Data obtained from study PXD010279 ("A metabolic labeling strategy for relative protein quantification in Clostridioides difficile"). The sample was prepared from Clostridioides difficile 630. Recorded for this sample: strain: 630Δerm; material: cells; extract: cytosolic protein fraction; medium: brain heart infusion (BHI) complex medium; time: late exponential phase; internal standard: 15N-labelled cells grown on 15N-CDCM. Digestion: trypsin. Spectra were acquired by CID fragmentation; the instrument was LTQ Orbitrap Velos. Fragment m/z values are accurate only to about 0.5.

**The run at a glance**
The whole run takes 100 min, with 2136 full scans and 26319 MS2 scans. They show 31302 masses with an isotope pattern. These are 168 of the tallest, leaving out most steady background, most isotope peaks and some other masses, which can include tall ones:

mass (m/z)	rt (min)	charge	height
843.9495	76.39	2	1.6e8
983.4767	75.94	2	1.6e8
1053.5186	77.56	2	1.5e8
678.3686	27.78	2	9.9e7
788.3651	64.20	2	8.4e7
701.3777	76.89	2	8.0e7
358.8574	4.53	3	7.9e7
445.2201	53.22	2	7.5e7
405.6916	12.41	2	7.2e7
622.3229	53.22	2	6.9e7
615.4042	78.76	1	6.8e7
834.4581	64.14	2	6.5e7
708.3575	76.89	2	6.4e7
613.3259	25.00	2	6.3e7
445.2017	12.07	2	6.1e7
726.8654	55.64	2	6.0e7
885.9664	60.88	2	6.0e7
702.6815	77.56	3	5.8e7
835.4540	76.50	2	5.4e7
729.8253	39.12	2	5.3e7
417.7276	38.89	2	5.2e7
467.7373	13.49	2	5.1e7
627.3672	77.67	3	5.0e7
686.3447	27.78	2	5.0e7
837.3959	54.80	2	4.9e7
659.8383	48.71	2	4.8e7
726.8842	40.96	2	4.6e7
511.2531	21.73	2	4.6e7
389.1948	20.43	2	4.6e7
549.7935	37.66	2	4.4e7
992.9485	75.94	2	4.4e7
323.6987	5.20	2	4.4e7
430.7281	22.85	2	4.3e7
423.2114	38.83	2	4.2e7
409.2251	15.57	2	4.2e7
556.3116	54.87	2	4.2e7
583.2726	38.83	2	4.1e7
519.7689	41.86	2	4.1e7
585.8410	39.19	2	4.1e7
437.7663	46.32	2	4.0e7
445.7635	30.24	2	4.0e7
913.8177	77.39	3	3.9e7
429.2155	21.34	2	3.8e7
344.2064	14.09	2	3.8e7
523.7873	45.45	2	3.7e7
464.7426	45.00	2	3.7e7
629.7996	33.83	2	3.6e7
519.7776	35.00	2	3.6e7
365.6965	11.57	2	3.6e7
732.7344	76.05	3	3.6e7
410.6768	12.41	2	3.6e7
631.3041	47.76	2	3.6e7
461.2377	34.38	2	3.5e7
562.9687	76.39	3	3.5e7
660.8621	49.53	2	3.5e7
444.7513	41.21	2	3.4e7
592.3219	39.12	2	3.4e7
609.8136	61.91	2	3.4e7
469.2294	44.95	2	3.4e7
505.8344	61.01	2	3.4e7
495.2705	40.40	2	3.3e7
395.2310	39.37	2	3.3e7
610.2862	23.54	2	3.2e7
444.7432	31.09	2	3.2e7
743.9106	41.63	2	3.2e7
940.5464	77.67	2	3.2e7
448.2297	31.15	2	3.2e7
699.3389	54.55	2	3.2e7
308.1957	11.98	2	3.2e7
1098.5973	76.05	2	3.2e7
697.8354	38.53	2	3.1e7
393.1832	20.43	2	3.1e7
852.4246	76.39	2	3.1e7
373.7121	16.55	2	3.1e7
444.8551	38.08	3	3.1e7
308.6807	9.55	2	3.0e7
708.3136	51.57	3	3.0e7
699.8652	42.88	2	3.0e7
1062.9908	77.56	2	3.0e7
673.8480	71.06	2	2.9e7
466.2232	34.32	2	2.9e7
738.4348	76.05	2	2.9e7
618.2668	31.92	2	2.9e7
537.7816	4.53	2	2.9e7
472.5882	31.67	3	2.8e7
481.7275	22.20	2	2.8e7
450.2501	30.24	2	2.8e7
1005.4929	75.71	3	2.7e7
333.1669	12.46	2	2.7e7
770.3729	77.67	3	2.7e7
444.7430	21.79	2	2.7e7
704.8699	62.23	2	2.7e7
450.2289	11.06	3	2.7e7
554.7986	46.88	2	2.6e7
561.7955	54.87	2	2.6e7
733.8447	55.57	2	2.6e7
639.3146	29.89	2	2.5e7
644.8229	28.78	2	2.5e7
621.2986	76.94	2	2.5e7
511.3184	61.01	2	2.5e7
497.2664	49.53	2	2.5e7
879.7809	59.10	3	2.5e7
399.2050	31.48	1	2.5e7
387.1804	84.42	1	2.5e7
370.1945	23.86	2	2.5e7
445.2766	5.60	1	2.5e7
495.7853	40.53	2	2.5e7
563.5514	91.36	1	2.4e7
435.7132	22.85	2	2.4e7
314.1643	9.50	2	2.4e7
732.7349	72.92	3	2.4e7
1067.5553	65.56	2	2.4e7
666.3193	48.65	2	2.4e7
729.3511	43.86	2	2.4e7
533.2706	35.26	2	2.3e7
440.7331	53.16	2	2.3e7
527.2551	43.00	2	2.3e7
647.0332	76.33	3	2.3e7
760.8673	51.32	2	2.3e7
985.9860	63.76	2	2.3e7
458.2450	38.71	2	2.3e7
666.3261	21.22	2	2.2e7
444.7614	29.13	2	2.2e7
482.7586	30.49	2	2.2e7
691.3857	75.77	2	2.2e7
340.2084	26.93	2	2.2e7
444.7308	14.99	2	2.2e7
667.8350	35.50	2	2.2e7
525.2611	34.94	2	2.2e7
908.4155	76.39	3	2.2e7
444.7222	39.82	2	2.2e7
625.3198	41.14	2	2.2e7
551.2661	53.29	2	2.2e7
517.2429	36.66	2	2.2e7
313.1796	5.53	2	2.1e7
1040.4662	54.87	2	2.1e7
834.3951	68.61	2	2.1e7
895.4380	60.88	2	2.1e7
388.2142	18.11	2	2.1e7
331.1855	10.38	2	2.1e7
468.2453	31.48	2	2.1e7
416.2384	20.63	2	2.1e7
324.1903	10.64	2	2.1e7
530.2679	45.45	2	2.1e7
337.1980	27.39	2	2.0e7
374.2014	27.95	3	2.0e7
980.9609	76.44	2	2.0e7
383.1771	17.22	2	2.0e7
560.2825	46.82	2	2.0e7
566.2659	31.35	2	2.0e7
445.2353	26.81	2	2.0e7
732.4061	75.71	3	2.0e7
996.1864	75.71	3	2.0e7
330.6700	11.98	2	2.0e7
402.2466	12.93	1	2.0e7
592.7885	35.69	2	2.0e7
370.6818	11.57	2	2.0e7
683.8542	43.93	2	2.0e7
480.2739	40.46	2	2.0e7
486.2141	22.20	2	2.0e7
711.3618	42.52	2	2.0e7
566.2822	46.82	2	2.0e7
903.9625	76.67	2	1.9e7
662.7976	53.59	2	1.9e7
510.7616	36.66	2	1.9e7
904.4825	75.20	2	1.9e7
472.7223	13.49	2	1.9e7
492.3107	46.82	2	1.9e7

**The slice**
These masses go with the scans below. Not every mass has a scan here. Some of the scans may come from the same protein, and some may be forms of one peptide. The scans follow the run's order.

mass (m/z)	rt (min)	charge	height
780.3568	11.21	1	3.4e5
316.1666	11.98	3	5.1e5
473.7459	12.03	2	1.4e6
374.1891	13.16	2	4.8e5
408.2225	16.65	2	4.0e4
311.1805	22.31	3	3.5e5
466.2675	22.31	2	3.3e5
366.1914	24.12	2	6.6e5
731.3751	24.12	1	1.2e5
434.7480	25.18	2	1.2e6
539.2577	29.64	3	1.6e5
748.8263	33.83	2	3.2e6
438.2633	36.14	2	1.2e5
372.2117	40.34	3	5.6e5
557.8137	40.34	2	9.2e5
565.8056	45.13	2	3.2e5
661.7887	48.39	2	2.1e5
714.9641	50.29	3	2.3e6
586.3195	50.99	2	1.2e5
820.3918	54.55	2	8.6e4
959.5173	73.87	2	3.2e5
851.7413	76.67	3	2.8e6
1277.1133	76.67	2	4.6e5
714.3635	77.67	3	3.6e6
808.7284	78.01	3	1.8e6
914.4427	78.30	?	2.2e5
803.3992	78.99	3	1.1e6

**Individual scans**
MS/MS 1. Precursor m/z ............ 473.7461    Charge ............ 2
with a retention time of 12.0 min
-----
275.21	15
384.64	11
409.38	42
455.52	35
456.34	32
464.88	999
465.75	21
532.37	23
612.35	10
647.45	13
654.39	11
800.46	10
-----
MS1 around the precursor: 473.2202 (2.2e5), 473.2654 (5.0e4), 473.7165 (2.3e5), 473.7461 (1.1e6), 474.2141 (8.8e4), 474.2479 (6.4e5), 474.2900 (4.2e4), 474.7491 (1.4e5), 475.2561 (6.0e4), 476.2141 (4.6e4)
Peptide: EGLDKEGAK (prob. 0.99)
Protein: Anaerobic nitric oxide reductase flavorubredoxin (FlRd) (FlavoRb) (norV, Q18B19)
Peak assignments: y3+ 275.21 | y8++ 409.38 | precursor-H2O++ 464.88 | y5+ 532.37 | b6-H2O+ 654.39

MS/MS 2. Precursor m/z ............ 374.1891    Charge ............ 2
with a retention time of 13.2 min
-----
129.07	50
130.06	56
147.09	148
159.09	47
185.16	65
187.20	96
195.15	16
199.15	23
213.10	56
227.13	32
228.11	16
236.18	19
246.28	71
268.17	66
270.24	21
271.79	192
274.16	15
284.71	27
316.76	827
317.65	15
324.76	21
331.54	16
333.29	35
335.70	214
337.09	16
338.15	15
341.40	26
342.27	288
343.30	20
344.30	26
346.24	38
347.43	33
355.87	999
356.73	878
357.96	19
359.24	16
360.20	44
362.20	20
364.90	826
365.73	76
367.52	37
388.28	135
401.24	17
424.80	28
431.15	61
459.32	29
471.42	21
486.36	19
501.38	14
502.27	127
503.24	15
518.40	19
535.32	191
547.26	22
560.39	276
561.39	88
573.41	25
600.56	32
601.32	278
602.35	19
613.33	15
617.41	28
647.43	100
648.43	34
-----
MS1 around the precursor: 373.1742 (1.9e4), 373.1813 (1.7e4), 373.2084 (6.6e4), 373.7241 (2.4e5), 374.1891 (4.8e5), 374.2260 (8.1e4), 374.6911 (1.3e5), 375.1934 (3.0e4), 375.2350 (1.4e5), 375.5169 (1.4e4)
Peptide: DPM(+15.99)AAVK (prob. 0.99)
Protein: Anaerobic nitric oxide reductase flavorubredoxin (FlRd) (FlavoRb) (norV, Q18B19)
Peak assignments: y1-NH3+ 130.06 | y1+ 147.09 | a2+ 185.16 | b2+ 213.10 | y2+ 246.28 | y5++ 268.17 | y6++ 316.76 | b3-H2O+ 342.27 | b3+ 360.20 | precursor-H2O++ 364.90 | y4+ 388.28 | b4+ 431.15 | b5+ 502.27 | b5+ isotope 503.24 | y5+ 535.32 | b6+ 601.32 | b6+ isotope 602.35

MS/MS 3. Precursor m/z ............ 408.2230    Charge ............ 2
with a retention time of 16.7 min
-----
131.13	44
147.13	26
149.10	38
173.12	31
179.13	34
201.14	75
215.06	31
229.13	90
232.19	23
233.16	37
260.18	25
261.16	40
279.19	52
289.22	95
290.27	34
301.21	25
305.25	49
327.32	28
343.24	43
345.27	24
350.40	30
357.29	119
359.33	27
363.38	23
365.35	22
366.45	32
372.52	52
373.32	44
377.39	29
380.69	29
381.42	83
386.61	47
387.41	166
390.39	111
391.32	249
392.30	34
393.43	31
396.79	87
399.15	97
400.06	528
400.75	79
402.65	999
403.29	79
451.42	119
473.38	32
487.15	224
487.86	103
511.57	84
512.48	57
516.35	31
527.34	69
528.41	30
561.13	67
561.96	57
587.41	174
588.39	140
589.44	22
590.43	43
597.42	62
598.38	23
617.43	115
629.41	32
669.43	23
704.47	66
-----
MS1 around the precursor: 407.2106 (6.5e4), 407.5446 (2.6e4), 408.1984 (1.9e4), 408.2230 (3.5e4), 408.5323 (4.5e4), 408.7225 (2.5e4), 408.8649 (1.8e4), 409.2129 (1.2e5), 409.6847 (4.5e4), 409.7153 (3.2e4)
Peptide: VENAIGGR (prob. 0.50)
Protein: Regulatory protease, U62 family (CD630_28670, Q183V5), if the peptide is right
Peak assignments: a2+ 201.14 | b2+ 229.13 | y2+ 232.19 | y3+ 289.22 | b3+ 343.24 | precursor-H2O++ 399.15 | y5+ 473.38 | b5+ 527.34 | b5+ isotope 528.41 | y6+ 587.41

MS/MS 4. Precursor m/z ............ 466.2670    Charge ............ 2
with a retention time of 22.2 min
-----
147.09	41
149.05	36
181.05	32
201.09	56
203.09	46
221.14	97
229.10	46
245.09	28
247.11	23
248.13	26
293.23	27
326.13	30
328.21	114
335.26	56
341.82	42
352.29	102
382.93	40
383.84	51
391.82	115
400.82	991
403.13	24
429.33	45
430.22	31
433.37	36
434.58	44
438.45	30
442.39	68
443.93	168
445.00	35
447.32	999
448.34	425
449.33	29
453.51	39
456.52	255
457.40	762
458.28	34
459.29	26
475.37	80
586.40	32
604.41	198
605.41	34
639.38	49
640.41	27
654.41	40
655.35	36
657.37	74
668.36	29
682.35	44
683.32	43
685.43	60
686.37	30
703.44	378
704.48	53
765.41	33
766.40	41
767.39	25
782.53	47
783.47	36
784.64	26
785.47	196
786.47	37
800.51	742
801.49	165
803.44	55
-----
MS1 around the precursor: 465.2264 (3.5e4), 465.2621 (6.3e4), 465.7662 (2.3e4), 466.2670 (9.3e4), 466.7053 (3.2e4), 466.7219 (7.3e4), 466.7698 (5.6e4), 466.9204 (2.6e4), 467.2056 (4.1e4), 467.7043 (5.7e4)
Peptide: MPVESLKK (prob. 0.99)
Protein: Anaerobic nitric oxide reductase flavorubredoxin (FlRd) (FlavoRb) (norV, Q18B19)
Peak assignments: y1+ 147.09 | a2+ 201.09 | b2+ 229.10 | b3+ 328.21 | y6++ 352.29 | y7-H2O++ 391.82 | y7++ 400.82 | precursor-H2O++ 457.40 | y4+ 475.37 | y5-H2O+ 586.40 | y5+ 604.41 | y5+ isotope 605.41 | b6-H2O+ 639.38 | b6-H2O+ isotope 640.41 | b6+ 657.37 | y6-H2O+ 685.43 | y6+ 703.44 | y6+ isotope 704.48 | y7-H2O+ 782.53 | b7+ 785.47 | b7+ isotope 786.47 | y7+ 800.51 | y7+ isotope 801.49

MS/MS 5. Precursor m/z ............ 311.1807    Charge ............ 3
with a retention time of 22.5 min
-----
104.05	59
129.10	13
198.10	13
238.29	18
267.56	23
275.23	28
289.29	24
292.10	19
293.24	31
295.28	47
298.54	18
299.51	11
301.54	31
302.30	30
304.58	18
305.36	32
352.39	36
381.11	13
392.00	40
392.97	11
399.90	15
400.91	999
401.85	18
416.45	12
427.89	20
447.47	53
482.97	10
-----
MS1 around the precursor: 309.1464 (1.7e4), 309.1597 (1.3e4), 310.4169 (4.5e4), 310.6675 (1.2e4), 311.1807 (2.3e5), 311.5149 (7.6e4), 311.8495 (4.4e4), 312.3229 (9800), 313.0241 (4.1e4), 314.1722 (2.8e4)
Peptide: MPVESLKK (prob. 0.99)
Protein: Anaerobic nitric oxide reductase flavorubredoxin (FlRd) (FlavoRb) (norV, Q18B19)
Peak assignments: y2+ 275.23 | precursor-H2O+++ 305.36 | y6++ 352.39 | y7++ 400.91

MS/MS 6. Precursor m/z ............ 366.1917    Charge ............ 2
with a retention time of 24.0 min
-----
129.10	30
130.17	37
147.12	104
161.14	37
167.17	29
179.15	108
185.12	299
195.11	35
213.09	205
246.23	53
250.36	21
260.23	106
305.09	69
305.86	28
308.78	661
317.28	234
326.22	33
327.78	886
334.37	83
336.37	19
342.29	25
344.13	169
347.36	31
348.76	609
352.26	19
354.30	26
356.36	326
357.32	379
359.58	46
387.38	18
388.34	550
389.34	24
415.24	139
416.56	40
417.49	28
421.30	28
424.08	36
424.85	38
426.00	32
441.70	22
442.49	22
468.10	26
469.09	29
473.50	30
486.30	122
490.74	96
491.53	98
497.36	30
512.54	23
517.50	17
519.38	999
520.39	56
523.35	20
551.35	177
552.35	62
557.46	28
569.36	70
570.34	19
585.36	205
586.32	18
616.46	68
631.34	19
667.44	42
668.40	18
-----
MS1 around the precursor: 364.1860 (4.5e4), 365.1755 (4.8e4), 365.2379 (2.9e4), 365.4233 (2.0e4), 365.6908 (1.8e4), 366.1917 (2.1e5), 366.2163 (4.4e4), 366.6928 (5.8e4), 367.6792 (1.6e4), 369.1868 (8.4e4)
Compared with scan 2, the neutral mass is about 15.99 Da lighter. Shared peaks include scan 2's b2+, y1+, y2+ and y4+. Moved by the same mass: scan 2's b3+ to 344.13, b4+ to 415.24, b5+ to 486.30, b6+ to 585.36, y5+ to 519.38.
Peptide: DPMAAVK (prob. 0.99)
Protein: Anaerobic nitric oxide reductase flavorubredoxin (FlRd) (FlavoRb) (norV, Q18B19)
Peak assignments: y1-NH3+ 130.17 | y1+ 147.12 | a2+ 185.12 | b2-H2O+ 195.11 | b2+ 213.09 | y2+ 246.23 | y5++ 260.23 | y6++ 308.78 | y3+ 317.28 | b3-H2O+ 326.22 | b3+ 344.13 | precursor-H2O++ 357.32 | y4+ 388.34 | y4+ isotope 389.34 | b4+ 415.24 | b5+ 486.30 | y5+ 519.38 | y5+ isotope 520.39 | b6+ 585.36 | b6+ isotope 586.32 | y6+ 616.46

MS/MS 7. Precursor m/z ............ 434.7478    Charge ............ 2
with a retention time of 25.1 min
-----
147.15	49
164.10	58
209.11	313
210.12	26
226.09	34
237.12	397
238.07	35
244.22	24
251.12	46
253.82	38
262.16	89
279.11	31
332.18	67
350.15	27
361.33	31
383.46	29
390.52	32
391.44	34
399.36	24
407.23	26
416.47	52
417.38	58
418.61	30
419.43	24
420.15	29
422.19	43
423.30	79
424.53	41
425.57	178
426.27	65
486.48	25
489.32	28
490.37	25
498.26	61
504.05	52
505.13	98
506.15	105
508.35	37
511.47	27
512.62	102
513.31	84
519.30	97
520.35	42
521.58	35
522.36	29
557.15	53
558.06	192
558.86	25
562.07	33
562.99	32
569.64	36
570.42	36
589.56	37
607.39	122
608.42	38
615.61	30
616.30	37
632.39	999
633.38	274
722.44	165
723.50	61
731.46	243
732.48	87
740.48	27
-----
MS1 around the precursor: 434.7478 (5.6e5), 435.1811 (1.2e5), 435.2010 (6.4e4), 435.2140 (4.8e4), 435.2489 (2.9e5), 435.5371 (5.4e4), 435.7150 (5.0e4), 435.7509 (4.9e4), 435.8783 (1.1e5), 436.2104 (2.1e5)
Peptide: HVLSAVDK (prob. 0.99)
Protein: Anaerobic nitric oxide reductase flavorubredoxin (FlRd) (FlavoRb) (norV, Q18B19)
Peak assignments: y1+ 147.15 | a2+ 209.11 | b2+ 237.12 | y2+ 262.16 | b3-H2O+ 332.18 | b3+ 350.15 | y3+ 361.33 | precursor-H2O++ 425.57 | b5+ 508.35 | y5+ 519.30 | y5+ isotope 520.35 | b6+ 607.39 | b6+ isotope 608.42 | y6+ 632.39 | y6+ isotope 633.38 | b7+ 722.44 | b7+ isotope 723.50 | y7+ 731.46 | y7+ isotope 732.48

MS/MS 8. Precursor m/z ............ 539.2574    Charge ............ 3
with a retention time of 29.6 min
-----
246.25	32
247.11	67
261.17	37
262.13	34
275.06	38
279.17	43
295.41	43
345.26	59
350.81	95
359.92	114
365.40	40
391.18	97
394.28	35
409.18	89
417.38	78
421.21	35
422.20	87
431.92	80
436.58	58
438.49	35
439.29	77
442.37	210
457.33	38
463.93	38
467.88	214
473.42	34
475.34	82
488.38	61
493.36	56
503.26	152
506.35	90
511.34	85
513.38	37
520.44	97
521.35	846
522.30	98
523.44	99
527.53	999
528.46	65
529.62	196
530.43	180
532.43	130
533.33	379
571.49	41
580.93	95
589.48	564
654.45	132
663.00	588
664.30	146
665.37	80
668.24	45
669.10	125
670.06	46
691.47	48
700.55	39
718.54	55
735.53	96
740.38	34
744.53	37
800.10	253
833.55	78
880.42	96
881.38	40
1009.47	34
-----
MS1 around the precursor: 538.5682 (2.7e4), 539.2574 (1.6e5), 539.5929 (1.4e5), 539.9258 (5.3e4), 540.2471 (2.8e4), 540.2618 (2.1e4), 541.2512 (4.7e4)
Peptide: QYFNETDETVNKK (prob. 0.99)
Protein: Triosephosphate isomerase (tpi, Q181T6)
Peak assignments: y6-H2O++ 350.81 | y6++ 359.92 | y7++ 417.38 | b3-H2O+ 421.21 | b3-NH3+ 422.20 | b3+ 439.29 | y11+++ 442.37 | y8++ 467.88 | y4+ 488.38 | y9-H2O++ 523.44 | y9++ 532.43 | precursor-H2O+++ 533.33 | y5+ or y10++ 589.48 | y11++ 663.00 | b5-H2O+ 664.30 | b5-H2O+ isotope 665.37 | y6+ 718.54 | b12++ or y12-H2O++ 735.53 | y12++ 744.53 | y7+ 833.55 | b7-H2O+ 880.42 | b7-H2O+ isotope 881.38

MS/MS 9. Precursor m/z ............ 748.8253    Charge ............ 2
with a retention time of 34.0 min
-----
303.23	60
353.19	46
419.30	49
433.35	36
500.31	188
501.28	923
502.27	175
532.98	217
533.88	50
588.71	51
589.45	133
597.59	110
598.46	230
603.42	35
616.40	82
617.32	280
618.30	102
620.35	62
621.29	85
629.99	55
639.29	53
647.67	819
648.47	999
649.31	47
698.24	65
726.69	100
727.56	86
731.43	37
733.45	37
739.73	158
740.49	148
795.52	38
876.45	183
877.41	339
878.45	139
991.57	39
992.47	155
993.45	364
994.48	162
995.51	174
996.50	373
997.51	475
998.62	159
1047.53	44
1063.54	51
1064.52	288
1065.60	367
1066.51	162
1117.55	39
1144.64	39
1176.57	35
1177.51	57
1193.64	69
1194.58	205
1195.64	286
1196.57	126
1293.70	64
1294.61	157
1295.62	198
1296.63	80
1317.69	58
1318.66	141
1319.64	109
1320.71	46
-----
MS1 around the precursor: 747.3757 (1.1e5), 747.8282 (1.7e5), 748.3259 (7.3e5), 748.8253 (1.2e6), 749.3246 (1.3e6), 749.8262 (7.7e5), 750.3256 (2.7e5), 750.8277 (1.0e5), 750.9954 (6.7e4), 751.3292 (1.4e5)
Peptide: no confident match

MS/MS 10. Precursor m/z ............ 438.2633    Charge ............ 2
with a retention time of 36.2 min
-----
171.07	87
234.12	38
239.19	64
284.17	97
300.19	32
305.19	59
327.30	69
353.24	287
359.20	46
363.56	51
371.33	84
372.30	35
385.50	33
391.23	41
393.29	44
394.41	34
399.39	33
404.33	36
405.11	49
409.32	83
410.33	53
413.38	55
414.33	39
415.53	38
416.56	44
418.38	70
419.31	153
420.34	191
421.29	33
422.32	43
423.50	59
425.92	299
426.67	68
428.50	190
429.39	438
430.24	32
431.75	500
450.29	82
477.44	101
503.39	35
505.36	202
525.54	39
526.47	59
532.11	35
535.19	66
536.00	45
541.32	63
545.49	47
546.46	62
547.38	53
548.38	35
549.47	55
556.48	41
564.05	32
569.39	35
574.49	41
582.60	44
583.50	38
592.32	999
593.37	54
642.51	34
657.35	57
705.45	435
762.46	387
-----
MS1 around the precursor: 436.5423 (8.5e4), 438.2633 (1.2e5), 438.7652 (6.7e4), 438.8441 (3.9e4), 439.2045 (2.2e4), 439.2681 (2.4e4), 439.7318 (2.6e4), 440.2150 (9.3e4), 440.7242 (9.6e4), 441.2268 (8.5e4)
Peptide: LGISSIASK (prob. 0.99)
Protein: Regulatory protease, U62 family (CD630_28670, Q183V5)
Peak assignments: b2+ 171.07 | y2+ 234.12 | b3+ 284.17 | y3+ 305.19 | b4-H2O+ or y7++ 353.24 | b4+ 371.33 | y4+ 418.38 | precursor-H2O++ 429.39 | y5+ 505.36 | y6+ 592.32 | y6+ isotope 593.37 | b7+ 642.51 | y7+ 705.45 | y8+ 762.46

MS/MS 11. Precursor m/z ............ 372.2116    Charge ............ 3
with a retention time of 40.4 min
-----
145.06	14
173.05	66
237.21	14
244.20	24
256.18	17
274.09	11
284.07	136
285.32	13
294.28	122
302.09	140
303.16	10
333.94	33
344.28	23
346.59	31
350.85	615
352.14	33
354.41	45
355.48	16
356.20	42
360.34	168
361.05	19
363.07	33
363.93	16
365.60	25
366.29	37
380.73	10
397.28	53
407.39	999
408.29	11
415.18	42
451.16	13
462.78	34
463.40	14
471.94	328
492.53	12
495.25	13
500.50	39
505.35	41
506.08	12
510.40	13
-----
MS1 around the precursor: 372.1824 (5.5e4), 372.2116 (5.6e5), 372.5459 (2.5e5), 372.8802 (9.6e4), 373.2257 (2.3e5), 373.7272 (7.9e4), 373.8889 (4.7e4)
Peptide: DGEILNIGKR (prob. 0.99)
Protein: Anaerobic nitric oxide reductase flavorubredoxin (FlRd) (FlavoRb) (norV, Q18B19)
Peak assignments: b2+ 173.05 | b3-H2O+ 284.07 | y5++ 294.28 | b3+ 302.09 | y6++ 350.85 | y3+ 360.34 | y7++ 407.39 | b4+ 415.18 | y8++ 471.94 | y9++ 500.50

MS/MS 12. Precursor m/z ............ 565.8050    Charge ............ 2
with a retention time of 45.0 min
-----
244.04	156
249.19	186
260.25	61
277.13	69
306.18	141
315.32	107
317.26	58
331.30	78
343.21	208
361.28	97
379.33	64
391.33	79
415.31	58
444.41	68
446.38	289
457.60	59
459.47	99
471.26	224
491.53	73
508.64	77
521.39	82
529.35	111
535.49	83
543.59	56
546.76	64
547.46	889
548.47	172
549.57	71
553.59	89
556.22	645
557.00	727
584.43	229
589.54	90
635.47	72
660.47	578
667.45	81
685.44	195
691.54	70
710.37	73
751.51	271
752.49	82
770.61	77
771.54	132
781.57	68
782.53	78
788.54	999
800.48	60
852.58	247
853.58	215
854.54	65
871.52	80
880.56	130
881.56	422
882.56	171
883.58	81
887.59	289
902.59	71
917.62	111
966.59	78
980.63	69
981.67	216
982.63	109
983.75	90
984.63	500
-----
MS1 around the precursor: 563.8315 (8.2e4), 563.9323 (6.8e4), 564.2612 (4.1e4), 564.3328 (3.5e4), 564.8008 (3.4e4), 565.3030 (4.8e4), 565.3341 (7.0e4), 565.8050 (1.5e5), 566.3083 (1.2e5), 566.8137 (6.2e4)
Peptide: GGEVQLTDALK (prob. 0.99)
Protein: UTP--glucose-1-phosphate uridylyltransferase (gtaB1, Q180Y5)
Peak assignments: b3+ 244.04 | y2+ 260.25 | a4+ 315.32 | y3+ 331.30 | b4+ 343.21 | y8++ 444.41 | y4+ 446.38 | b5+ 471.26 | y5-H2O+ 529.35 | y5+ 547.46 | y5+ isotope 548.47 | precursor-H2O++ 557.00 | b6+ 584.43 | y6+ 660.47 | b7-H2O+ 667.45 | b7+ 685.44 | y7-H2O+ 770.61 | y7-NH3+ 771.54 | b8-H2O+ 782.53 | y7+ 788.54 | b8+ 800.48 | b9+ 871.52 | y8+ 887.59 | b10-H2O+ 966.59 | b10+ 984.63

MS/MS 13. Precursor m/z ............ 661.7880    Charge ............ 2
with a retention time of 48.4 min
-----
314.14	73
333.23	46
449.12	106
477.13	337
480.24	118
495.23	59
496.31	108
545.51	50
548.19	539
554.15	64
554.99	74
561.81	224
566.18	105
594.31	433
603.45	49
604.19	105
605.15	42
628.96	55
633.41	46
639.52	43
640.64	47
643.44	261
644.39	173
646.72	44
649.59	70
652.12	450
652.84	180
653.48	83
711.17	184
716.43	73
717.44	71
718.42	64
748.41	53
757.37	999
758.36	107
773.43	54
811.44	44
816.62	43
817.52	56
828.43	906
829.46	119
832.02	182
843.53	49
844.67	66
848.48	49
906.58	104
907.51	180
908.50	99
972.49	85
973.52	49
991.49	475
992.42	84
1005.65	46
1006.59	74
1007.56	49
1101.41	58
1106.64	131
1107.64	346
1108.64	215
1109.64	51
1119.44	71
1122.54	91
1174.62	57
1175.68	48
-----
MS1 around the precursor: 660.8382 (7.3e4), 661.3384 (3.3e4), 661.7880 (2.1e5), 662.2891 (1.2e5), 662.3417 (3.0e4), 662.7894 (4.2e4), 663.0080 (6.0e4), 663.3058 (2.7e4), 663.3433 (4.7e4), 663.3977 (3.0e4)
Peptide: EAMYAYNFEGK (prob. 0.99)
Protein: UTP--glucose-1-phosphate uridylyltransferase (gtaB1, Q180Y5)
Peak assignments: b3-H2O+ 314.14 | y3+ 333.23 | b4-H2O+ 477.13 | y4+ 480.24 | b4+ 495.23 | y8++ 496.31 | b5-H2O+ 548.19 | y9++ 561.81 | b5+ 566.18 | y5+ 594.31 | precursor-H2O++ 652.84 | y6+ 757.37 | y6+ isotope 758.36 | y7-NH3+ 811.44 | y7+ 828.43 | y7+ isotope 829.46 | b8-H2O+ 972.49 | y8+ 991.49 | y8+ isotope 992.42 | b9-H2O+ 1101.41 | b9+ 1119.44 | y9+ 1122.54

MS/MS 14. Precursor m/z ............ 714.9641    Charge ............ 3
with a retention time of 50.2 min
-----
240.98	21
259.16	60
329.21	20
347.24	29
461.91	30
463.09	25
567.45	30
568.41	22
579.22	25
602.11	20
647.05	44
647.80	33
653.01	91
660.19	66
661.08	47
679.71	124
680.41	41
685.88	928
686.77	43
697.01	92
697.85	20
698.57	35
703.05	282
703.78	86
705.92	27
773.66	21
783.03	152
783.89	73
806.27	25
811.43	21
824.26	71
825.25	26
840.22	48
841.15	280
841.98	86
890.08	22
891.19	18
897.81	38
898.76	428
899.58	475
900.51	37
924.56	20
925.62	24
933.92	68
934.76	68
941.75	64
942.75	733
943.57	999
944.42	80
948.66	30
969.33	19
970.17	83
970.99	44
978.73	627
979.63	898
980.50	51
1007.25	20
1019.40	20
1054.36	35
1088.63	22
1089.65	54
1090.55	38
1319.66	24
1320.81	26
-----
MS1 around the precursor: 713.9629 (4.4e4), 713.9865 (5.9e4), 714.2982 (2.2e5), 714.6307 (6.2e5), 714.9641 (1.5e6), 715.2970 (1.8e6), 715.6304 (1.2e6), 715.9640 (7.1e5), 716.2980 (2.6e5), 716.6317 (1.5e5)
Peptide: unassigned

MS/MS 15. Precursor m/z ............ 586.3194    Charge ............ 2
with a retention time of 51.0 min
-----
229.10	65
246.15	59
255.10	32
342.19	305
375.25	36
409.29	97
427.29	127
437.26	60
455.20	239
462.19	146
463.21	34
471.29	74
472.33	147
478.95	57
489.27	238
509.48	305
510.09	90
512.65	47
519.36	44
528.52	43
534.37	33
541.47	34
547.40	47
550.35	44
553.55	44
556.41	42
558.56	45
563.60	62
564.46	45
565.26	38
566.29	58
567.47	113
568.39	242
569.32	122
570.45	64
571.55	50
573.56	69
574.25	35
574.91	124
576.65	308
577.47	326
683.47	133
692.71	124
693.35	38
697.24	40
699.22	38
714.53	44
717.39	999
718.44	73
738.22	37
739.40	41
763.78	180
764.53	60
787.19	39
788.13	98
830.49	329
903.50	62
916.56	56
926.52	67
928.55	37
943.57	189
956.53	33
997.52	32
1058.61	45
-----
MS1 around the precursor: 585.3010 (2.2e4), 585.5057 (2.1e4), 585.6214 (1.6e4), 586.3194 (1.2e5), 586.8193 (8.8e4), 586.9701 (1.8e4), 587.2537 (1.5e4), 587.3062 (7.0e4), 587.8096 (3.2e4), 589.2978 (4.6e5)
Peptide: IDLIEVNEAR (prob. 0.99)
Protein: UTP--glucose-1-phosphate uridylyltransferase (gtaB1, Q180Y5)
Peak assignments: y2+ 246.15 | b3+ 342.19 | y3+ 375.25 | a4+ 427.29 | b4-H2O+ 437.26 | b4+ 455.20 | y4-H2O+ 471.29 | y8++ or y4-NH3+ 472.33 | y4+ 489.27 | a5+ 556.41 | b5-H2O+ 566.29 | precursor-H2O++ 577.47 | b6+ 683.47 | y6+ 717.39 | y6+ isotope 718.44 | y7+ 830.49 | y8+ 943.57 | b9+ 997.52 | y9+ 1058.61

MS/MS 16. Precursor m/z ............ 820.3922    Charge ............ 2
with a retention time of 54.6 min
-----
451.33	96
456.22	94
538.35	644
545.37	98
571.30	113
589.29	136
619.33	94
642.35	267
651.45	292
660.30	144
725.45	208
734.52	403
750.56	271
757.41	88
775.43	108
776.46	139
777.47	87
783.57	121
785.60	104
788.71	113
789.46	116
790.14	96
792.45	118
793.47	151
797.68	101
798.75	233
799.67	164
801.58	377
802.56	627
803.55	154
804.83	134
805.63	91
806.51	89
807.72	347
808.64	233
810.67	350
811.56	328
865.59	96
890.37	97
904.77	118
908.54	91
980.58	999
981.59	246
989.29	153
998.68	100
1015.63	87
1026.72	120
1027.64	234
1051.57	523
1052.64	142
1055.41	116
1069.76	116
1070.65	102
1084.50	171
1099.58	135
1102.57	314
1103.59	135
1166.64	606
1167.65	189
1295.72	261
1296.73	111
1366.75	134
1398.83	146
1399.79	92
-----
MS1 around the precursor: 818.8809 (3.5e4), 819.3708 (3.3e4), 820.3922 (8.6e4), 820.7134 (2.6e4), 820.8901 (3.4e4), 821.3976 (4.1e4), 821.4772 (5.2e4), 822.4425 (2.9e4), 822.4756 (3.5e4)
Peptide: TATAEDAN(+0.98)DVISYIR (prob. 0.99)
Protein: Triosephosphate isomerase (tpi, Q181T6)
Peak assignments: y3+ 451.33 | b5-H2O+ 456.22 | y4+ 538.35 | b6-H2O+ 571.30 | b6+ 589.29 | b7-H2O+ 642.35 | y5+ 651.45 | b7+ 660.30 | y13++ 734.52 | y6+ 750.56 | b8-H2O+ 757.41 | b8+ 775.43 | y7+ 865.59 | b9+ 890.37 | y8+ 980.58 | y8+ isotope 981.59 | y9+ 1051.57 | y9+ isotope 1052.64 | b11-H2O+ 1084.50 | b11+ 1102.57 | b11+ isotope 1103.59 | y10+ 1166.64 | y10+ isotope 1167.65 | y11+ 1295.72 | y11+ isotope 1296.73 | y12+ 1366.75

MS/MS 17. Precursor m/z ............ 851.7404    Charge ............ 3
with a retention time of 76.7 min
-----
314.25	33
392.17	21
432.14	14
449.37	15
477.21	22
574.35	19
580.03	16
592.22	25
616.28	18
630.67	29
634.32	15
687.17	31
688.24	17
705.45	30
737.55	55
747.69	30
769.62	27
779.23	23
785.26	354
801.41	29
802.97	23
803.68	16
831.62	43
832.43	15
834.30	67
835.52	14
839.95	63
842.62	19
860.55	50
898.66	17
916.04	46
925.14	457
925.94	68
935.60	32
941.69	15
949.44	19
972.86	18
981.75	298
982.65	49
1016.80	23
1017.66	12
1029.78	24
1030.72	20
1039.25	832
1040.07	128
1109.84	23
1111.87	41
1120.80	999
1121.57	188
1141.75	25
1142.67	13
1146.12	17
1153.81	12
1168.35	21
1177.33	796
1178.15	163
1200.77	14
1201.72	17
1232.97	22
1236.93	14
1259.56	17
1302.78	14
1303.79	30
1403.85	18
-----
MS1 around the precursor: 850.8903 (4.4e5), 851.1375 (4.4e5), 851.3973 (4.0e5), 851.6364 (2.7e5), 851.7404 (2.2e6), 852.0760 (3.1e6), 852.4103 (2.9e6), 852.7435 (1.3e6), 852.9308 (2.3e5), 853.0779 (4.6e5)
Peptide: AELYDLEDMTLTEMHDTLVVSK (prob. 0.99)
Protein: Anaerobic nitric oxide reductase flavorubredoxin (FlRd) (FlavoRb) (norV, Q18B19)
Peak assignments: b3+ 314.25 | b4+ 477.21 | b5+ 592.22 | y11++ 630.67 | b6+ 705.45 | y13++ 737.55 | y19+++ 747.69 | y20+++ 785.26 | y14++ 802.97 | b7+ 834.30 | y15++ 860.55 | y16-H2O++ 916.04 | y16++ 925.14 | y17++ 981.75 | y9+ 1029.78 | y9+ isotope 1030.72 | y18++ 1039.25 | y19++ 1120.80 | y10-NH3+ 1141.75 | y10-NH3+ isotope 1142.67 | y20++ 1177.33

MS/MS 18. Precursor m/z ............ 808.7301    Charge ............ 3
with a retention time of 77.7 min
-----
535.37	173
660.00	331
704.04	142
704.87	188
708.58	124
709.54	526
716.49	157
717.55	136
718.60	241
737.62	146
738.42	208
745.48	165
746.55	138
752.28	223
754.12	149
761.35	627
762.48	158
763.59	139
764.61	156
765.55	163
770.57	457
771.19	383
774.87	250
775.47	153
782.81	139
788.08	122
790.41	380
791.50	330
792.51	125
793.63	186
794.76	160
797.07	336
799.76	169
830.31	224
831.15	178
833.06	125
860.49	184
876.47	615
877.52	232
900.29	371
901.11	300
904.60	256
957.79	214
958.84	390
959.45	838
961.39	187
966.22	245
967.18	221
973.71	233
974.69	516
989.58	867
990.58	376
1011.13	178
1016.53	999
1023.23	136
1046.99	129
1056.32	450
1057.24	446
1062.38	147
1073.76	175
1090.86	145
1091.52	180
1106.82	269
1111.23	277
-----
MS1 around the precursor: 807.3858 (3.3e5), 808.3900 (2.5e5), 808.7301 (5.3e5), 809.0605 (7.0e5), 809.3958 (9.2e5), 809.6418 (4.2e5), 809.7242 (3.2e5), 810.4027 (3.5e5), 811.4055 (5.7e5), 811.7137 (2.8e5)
Peptide: TMVKPMWDLFSVIDPM(+15.99)ANQGK (prob. 0.85)
Protein: Anaerobic nitric oxide reductase flavorubredoxin (FlRd) (FlavoRb) (norV, Q18B19)
Peak assignments: y13++ or b12++ 718.60 | y7+ 761.35 | y7+ isotope 762.48 | y8+ 876.47 | y8+ isotope 877.52 | y9+ or b8+ 989.58 | y18++ or b18++ 1046.99 | b19++ 1111.23

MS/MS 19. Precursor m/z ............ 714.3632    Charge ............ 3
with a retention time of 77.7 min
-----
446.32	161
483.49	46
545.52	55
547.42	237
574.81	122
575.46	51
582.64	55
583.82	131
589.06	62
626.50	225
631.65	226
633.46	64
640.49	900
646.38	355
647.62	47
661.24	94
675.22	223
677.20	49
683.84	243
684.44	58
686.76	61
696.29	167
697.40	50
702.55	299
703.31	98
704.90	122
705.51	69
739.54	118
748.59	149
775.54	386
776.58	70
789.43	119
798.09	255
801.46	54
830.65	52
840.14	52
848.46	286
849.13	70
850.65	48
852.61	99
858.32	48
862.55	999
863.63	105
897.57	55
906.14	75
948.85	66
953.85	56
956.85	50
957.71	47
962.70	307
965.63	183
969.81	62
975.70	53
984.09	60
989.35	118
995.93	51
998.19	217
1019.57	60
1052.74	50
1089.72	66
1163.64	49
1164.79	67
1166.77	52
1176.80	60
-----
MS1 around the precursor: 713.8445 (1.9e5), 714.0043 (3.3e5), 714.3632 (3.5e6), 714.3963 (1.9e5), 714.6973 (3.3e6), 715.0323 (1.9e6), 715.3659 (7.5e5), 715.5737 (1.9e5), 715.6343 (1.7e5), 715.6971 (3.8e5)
Peptide: ANFKDEFLSNLSEVTDIAK (prob. 0.99)
Protein: Anaerobic nitric oxide reductase flavorubredoxin (FlRd) (FlavoRb) (norV, Q18B19)
Peak assignments: y4+ 446.32 | y10++ 545.52 | y5+ 547.42 | b10++ 583.82 | y11++ 589.06 | b11++ 640.49 | y6+ 646.38 | b12++ 683.84 | b6+ 705.51 | b13-H2O++ 739.54 | b13++ 748.59 | y7+ 775.54 | y7+ isotope 776.58 | b14++ 798.09 | b15++ 848.46 | b7+ 852.61 | y8+ 862.55 | y8+ isotope 863.63 | b16++ 906.14 | b17++ 962.70 | b8+ 965.63 | y9+ 975.70 | b18++ 998.19 | y10+ 1089.72 | b10+ 1166.77 | y11+ 1176.80

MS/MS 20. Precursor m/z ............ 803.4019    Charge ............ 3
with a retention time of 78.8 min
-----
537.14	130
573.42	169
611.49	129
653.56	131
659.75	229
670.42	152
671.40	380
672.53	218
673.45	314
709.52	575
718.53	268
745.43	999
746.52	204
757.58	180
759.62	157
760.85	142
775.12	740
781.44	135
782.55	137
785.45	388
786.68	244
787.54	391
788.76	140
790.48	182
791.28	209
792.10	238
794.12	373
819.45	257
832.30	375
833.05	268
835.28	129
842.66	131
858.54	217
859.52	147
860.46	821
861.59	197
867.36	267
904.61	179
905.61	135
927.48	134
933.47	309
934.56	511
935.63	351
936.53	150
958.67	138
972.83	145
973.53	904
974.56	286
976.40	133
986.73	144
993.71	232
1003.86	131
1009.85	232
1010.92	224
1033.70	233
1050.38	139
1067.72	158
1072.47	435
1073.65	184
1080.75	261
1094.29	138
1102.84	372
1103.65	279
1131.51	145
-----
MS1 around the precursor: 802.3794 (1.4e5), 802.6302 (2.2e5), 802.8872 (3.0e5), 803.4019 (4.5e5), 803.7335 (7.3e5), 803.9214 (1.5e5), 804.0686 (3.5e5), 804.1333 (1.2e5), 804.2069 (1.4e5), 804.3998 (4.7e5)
Peptide: TMVKPMWDLFSVIDPMANQGK (prob. 0.90)
Protein: Anaerobic nitric oxide reductase flavorubredoxin (FlRd) (FlavoRb) (norV, Q18B19)
Peak assignments: b6-H2O+ 670.42 | b6-NH3+ 671.40 | b6-NH3+ isotope 672.53 | b12-H2O++ 709.52 | b12++ 718.53 | y7+ 745.43 | y7+ isotope 746.52 | b13++ 775.12 | b14++ 832.30 | y8+ 860.46 | y8+ isotope 861.59 | y9+ 973.53 | y9+ isotope 974.56 | y10+ 1072.47 | y10+ isotope 1073.65 | b20++ 1131.51

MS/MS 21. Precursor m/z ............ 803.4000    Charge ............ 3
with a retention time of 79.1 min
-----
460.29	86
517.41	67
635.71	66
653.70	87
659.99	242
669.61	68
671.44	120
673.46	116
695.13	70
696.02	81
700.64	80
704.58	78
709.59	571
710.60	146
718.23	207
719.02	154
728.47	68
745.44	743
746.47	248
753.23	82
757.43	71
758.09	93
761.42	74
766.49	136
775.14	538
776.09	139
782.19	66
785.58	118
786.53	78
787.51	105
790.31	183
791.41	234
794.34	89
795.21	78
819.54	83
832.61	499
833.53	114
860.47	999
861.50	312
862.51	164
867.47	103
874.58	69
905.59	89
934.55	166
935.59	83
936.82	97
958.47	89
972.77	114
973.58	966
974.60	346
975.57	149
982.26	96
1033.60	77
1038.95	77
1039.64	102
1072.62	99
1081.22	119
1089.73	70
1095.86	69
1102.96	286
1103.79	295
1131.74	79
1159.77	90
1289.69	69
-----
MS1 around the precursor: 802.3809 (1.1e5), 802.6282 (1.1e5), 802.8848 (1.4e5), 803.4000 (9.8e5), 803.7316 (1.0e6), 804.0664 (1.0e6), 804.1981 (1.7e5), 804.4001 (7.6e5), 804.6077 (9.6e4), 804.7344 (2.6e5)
Same precursor as scan 20 and at about the same time. Shared peaks include scan 20's b13++, b14++, b20++, y7+, y8+, y9+ and y10+.
Peptide: TMVKPMWDLFSVIDPMANQGK (prob. 0.99)
Protein: Anaerobic nitric oxide reductase flavorubredoxin (FlRd) (FlavoRb) (norV, Q18B19)
Peak assignments: b4+ 460.29 | y5+ 517.41 | b11-H2O++ 659.99 | b6-NH3+ 671.44 | b12-H2O++ 709.59 | y7-NH3+ 728.47 | y7+ 745.44 | y7+ isotope 746.47 | b13++ 775.14 | b14++ 832.61 | y8+ 860.47 | y8+ isotope 861.50 | b7+ 874.58 | y9+ 973.58 | y9+ isotope 974.60 | b17++ 982.26 | y10+ 1072.62 | b20++ 1131.74 | y11+ 1159.77 | y12-NH3+ 1289.69

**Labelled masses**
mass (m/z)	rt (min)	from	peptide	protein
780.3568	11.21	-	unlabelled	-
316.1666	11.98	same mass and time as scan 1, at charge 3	EGLDKEGAK	norV
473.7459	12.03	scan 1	EGLDKEGAK	norV
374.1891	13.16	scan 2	DPM(+15.99)AAVK	norV
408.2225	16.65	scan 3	VENAIGGR (uncertain)	Regulatory protease, U62 family (Q183V5), if the peptide is right
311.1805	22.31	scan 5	MPVESLKK	norV
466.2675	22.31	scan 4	MPVESLKK	norV
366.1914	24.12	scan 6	DPMAAVK	norV
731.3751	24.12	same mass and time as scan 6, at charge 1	DPMAAVK	norV
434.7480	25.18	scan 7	HVLSAVDK	norV
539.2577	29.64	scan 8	QYFNETDETVNKK	tpi
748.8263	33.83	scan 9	unlabelled	-
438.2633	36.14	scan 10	LGISSIASK	Regulatory protease, U62 family (Q183V5)
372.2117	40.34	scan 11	DGEILNIGKR	norV
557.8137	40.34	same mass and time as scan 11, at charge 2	DGEILNIGKR	norV
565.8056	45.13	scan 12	GGEVQLTDALK	gtaB1
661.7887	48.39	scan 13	EAMYAYNFEGK	gtaB1
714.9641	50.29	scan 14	unlabelled	-
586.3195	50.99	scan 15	IDLIEVNEAR	gtaB1
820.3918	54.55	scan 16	TATAEDAN(+0.98)DVISYIR	tpi
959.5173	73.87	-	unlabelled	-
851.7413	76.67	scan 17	AELYDLEDMTLTEMHDTLVVSK	norV
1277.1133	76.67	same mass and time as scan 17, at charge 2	AELYDLEDMTLTEMHDTLVVSK	norV
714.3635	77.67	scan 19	ANFKDEFLSNLSEVTDIAK	norV
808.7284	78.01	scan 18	TMVKPMWDLFSVIDPM(+15.99)ANQGK	norV
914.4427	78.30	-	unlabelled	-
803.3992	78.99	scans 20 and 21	TMVKPMWDLFSVIDPMANQGK	norV

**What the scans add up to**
- Scans 1, 2, 4, 5, 6, 7, 11, 17, 18, 19, 20 and 21: 8 peptides of Anaerobic nitric oxide reductase flavorubredoxin (FlRd) (FlavoRb) (norV, Q18B19). These scans cover residues 54-72, 126-135, 202-209, 231-237, 275-305, 317-337 and 366-373 of its 397 residues.
- Scans 8 and 16: 2 peptides of Triosephosphate isomerase (tpi, Q181T6). These scans cover residues 99-111 and 176-190 of its 247 residues.
- Scans 12, 13 and 15: 3 peptides of UTP--glucose-1-phosphate uridylyltransferase (gtaB1, Q180Y5). These scans cover residues 226-236, 242-252 and 306-315 of its 321 residues.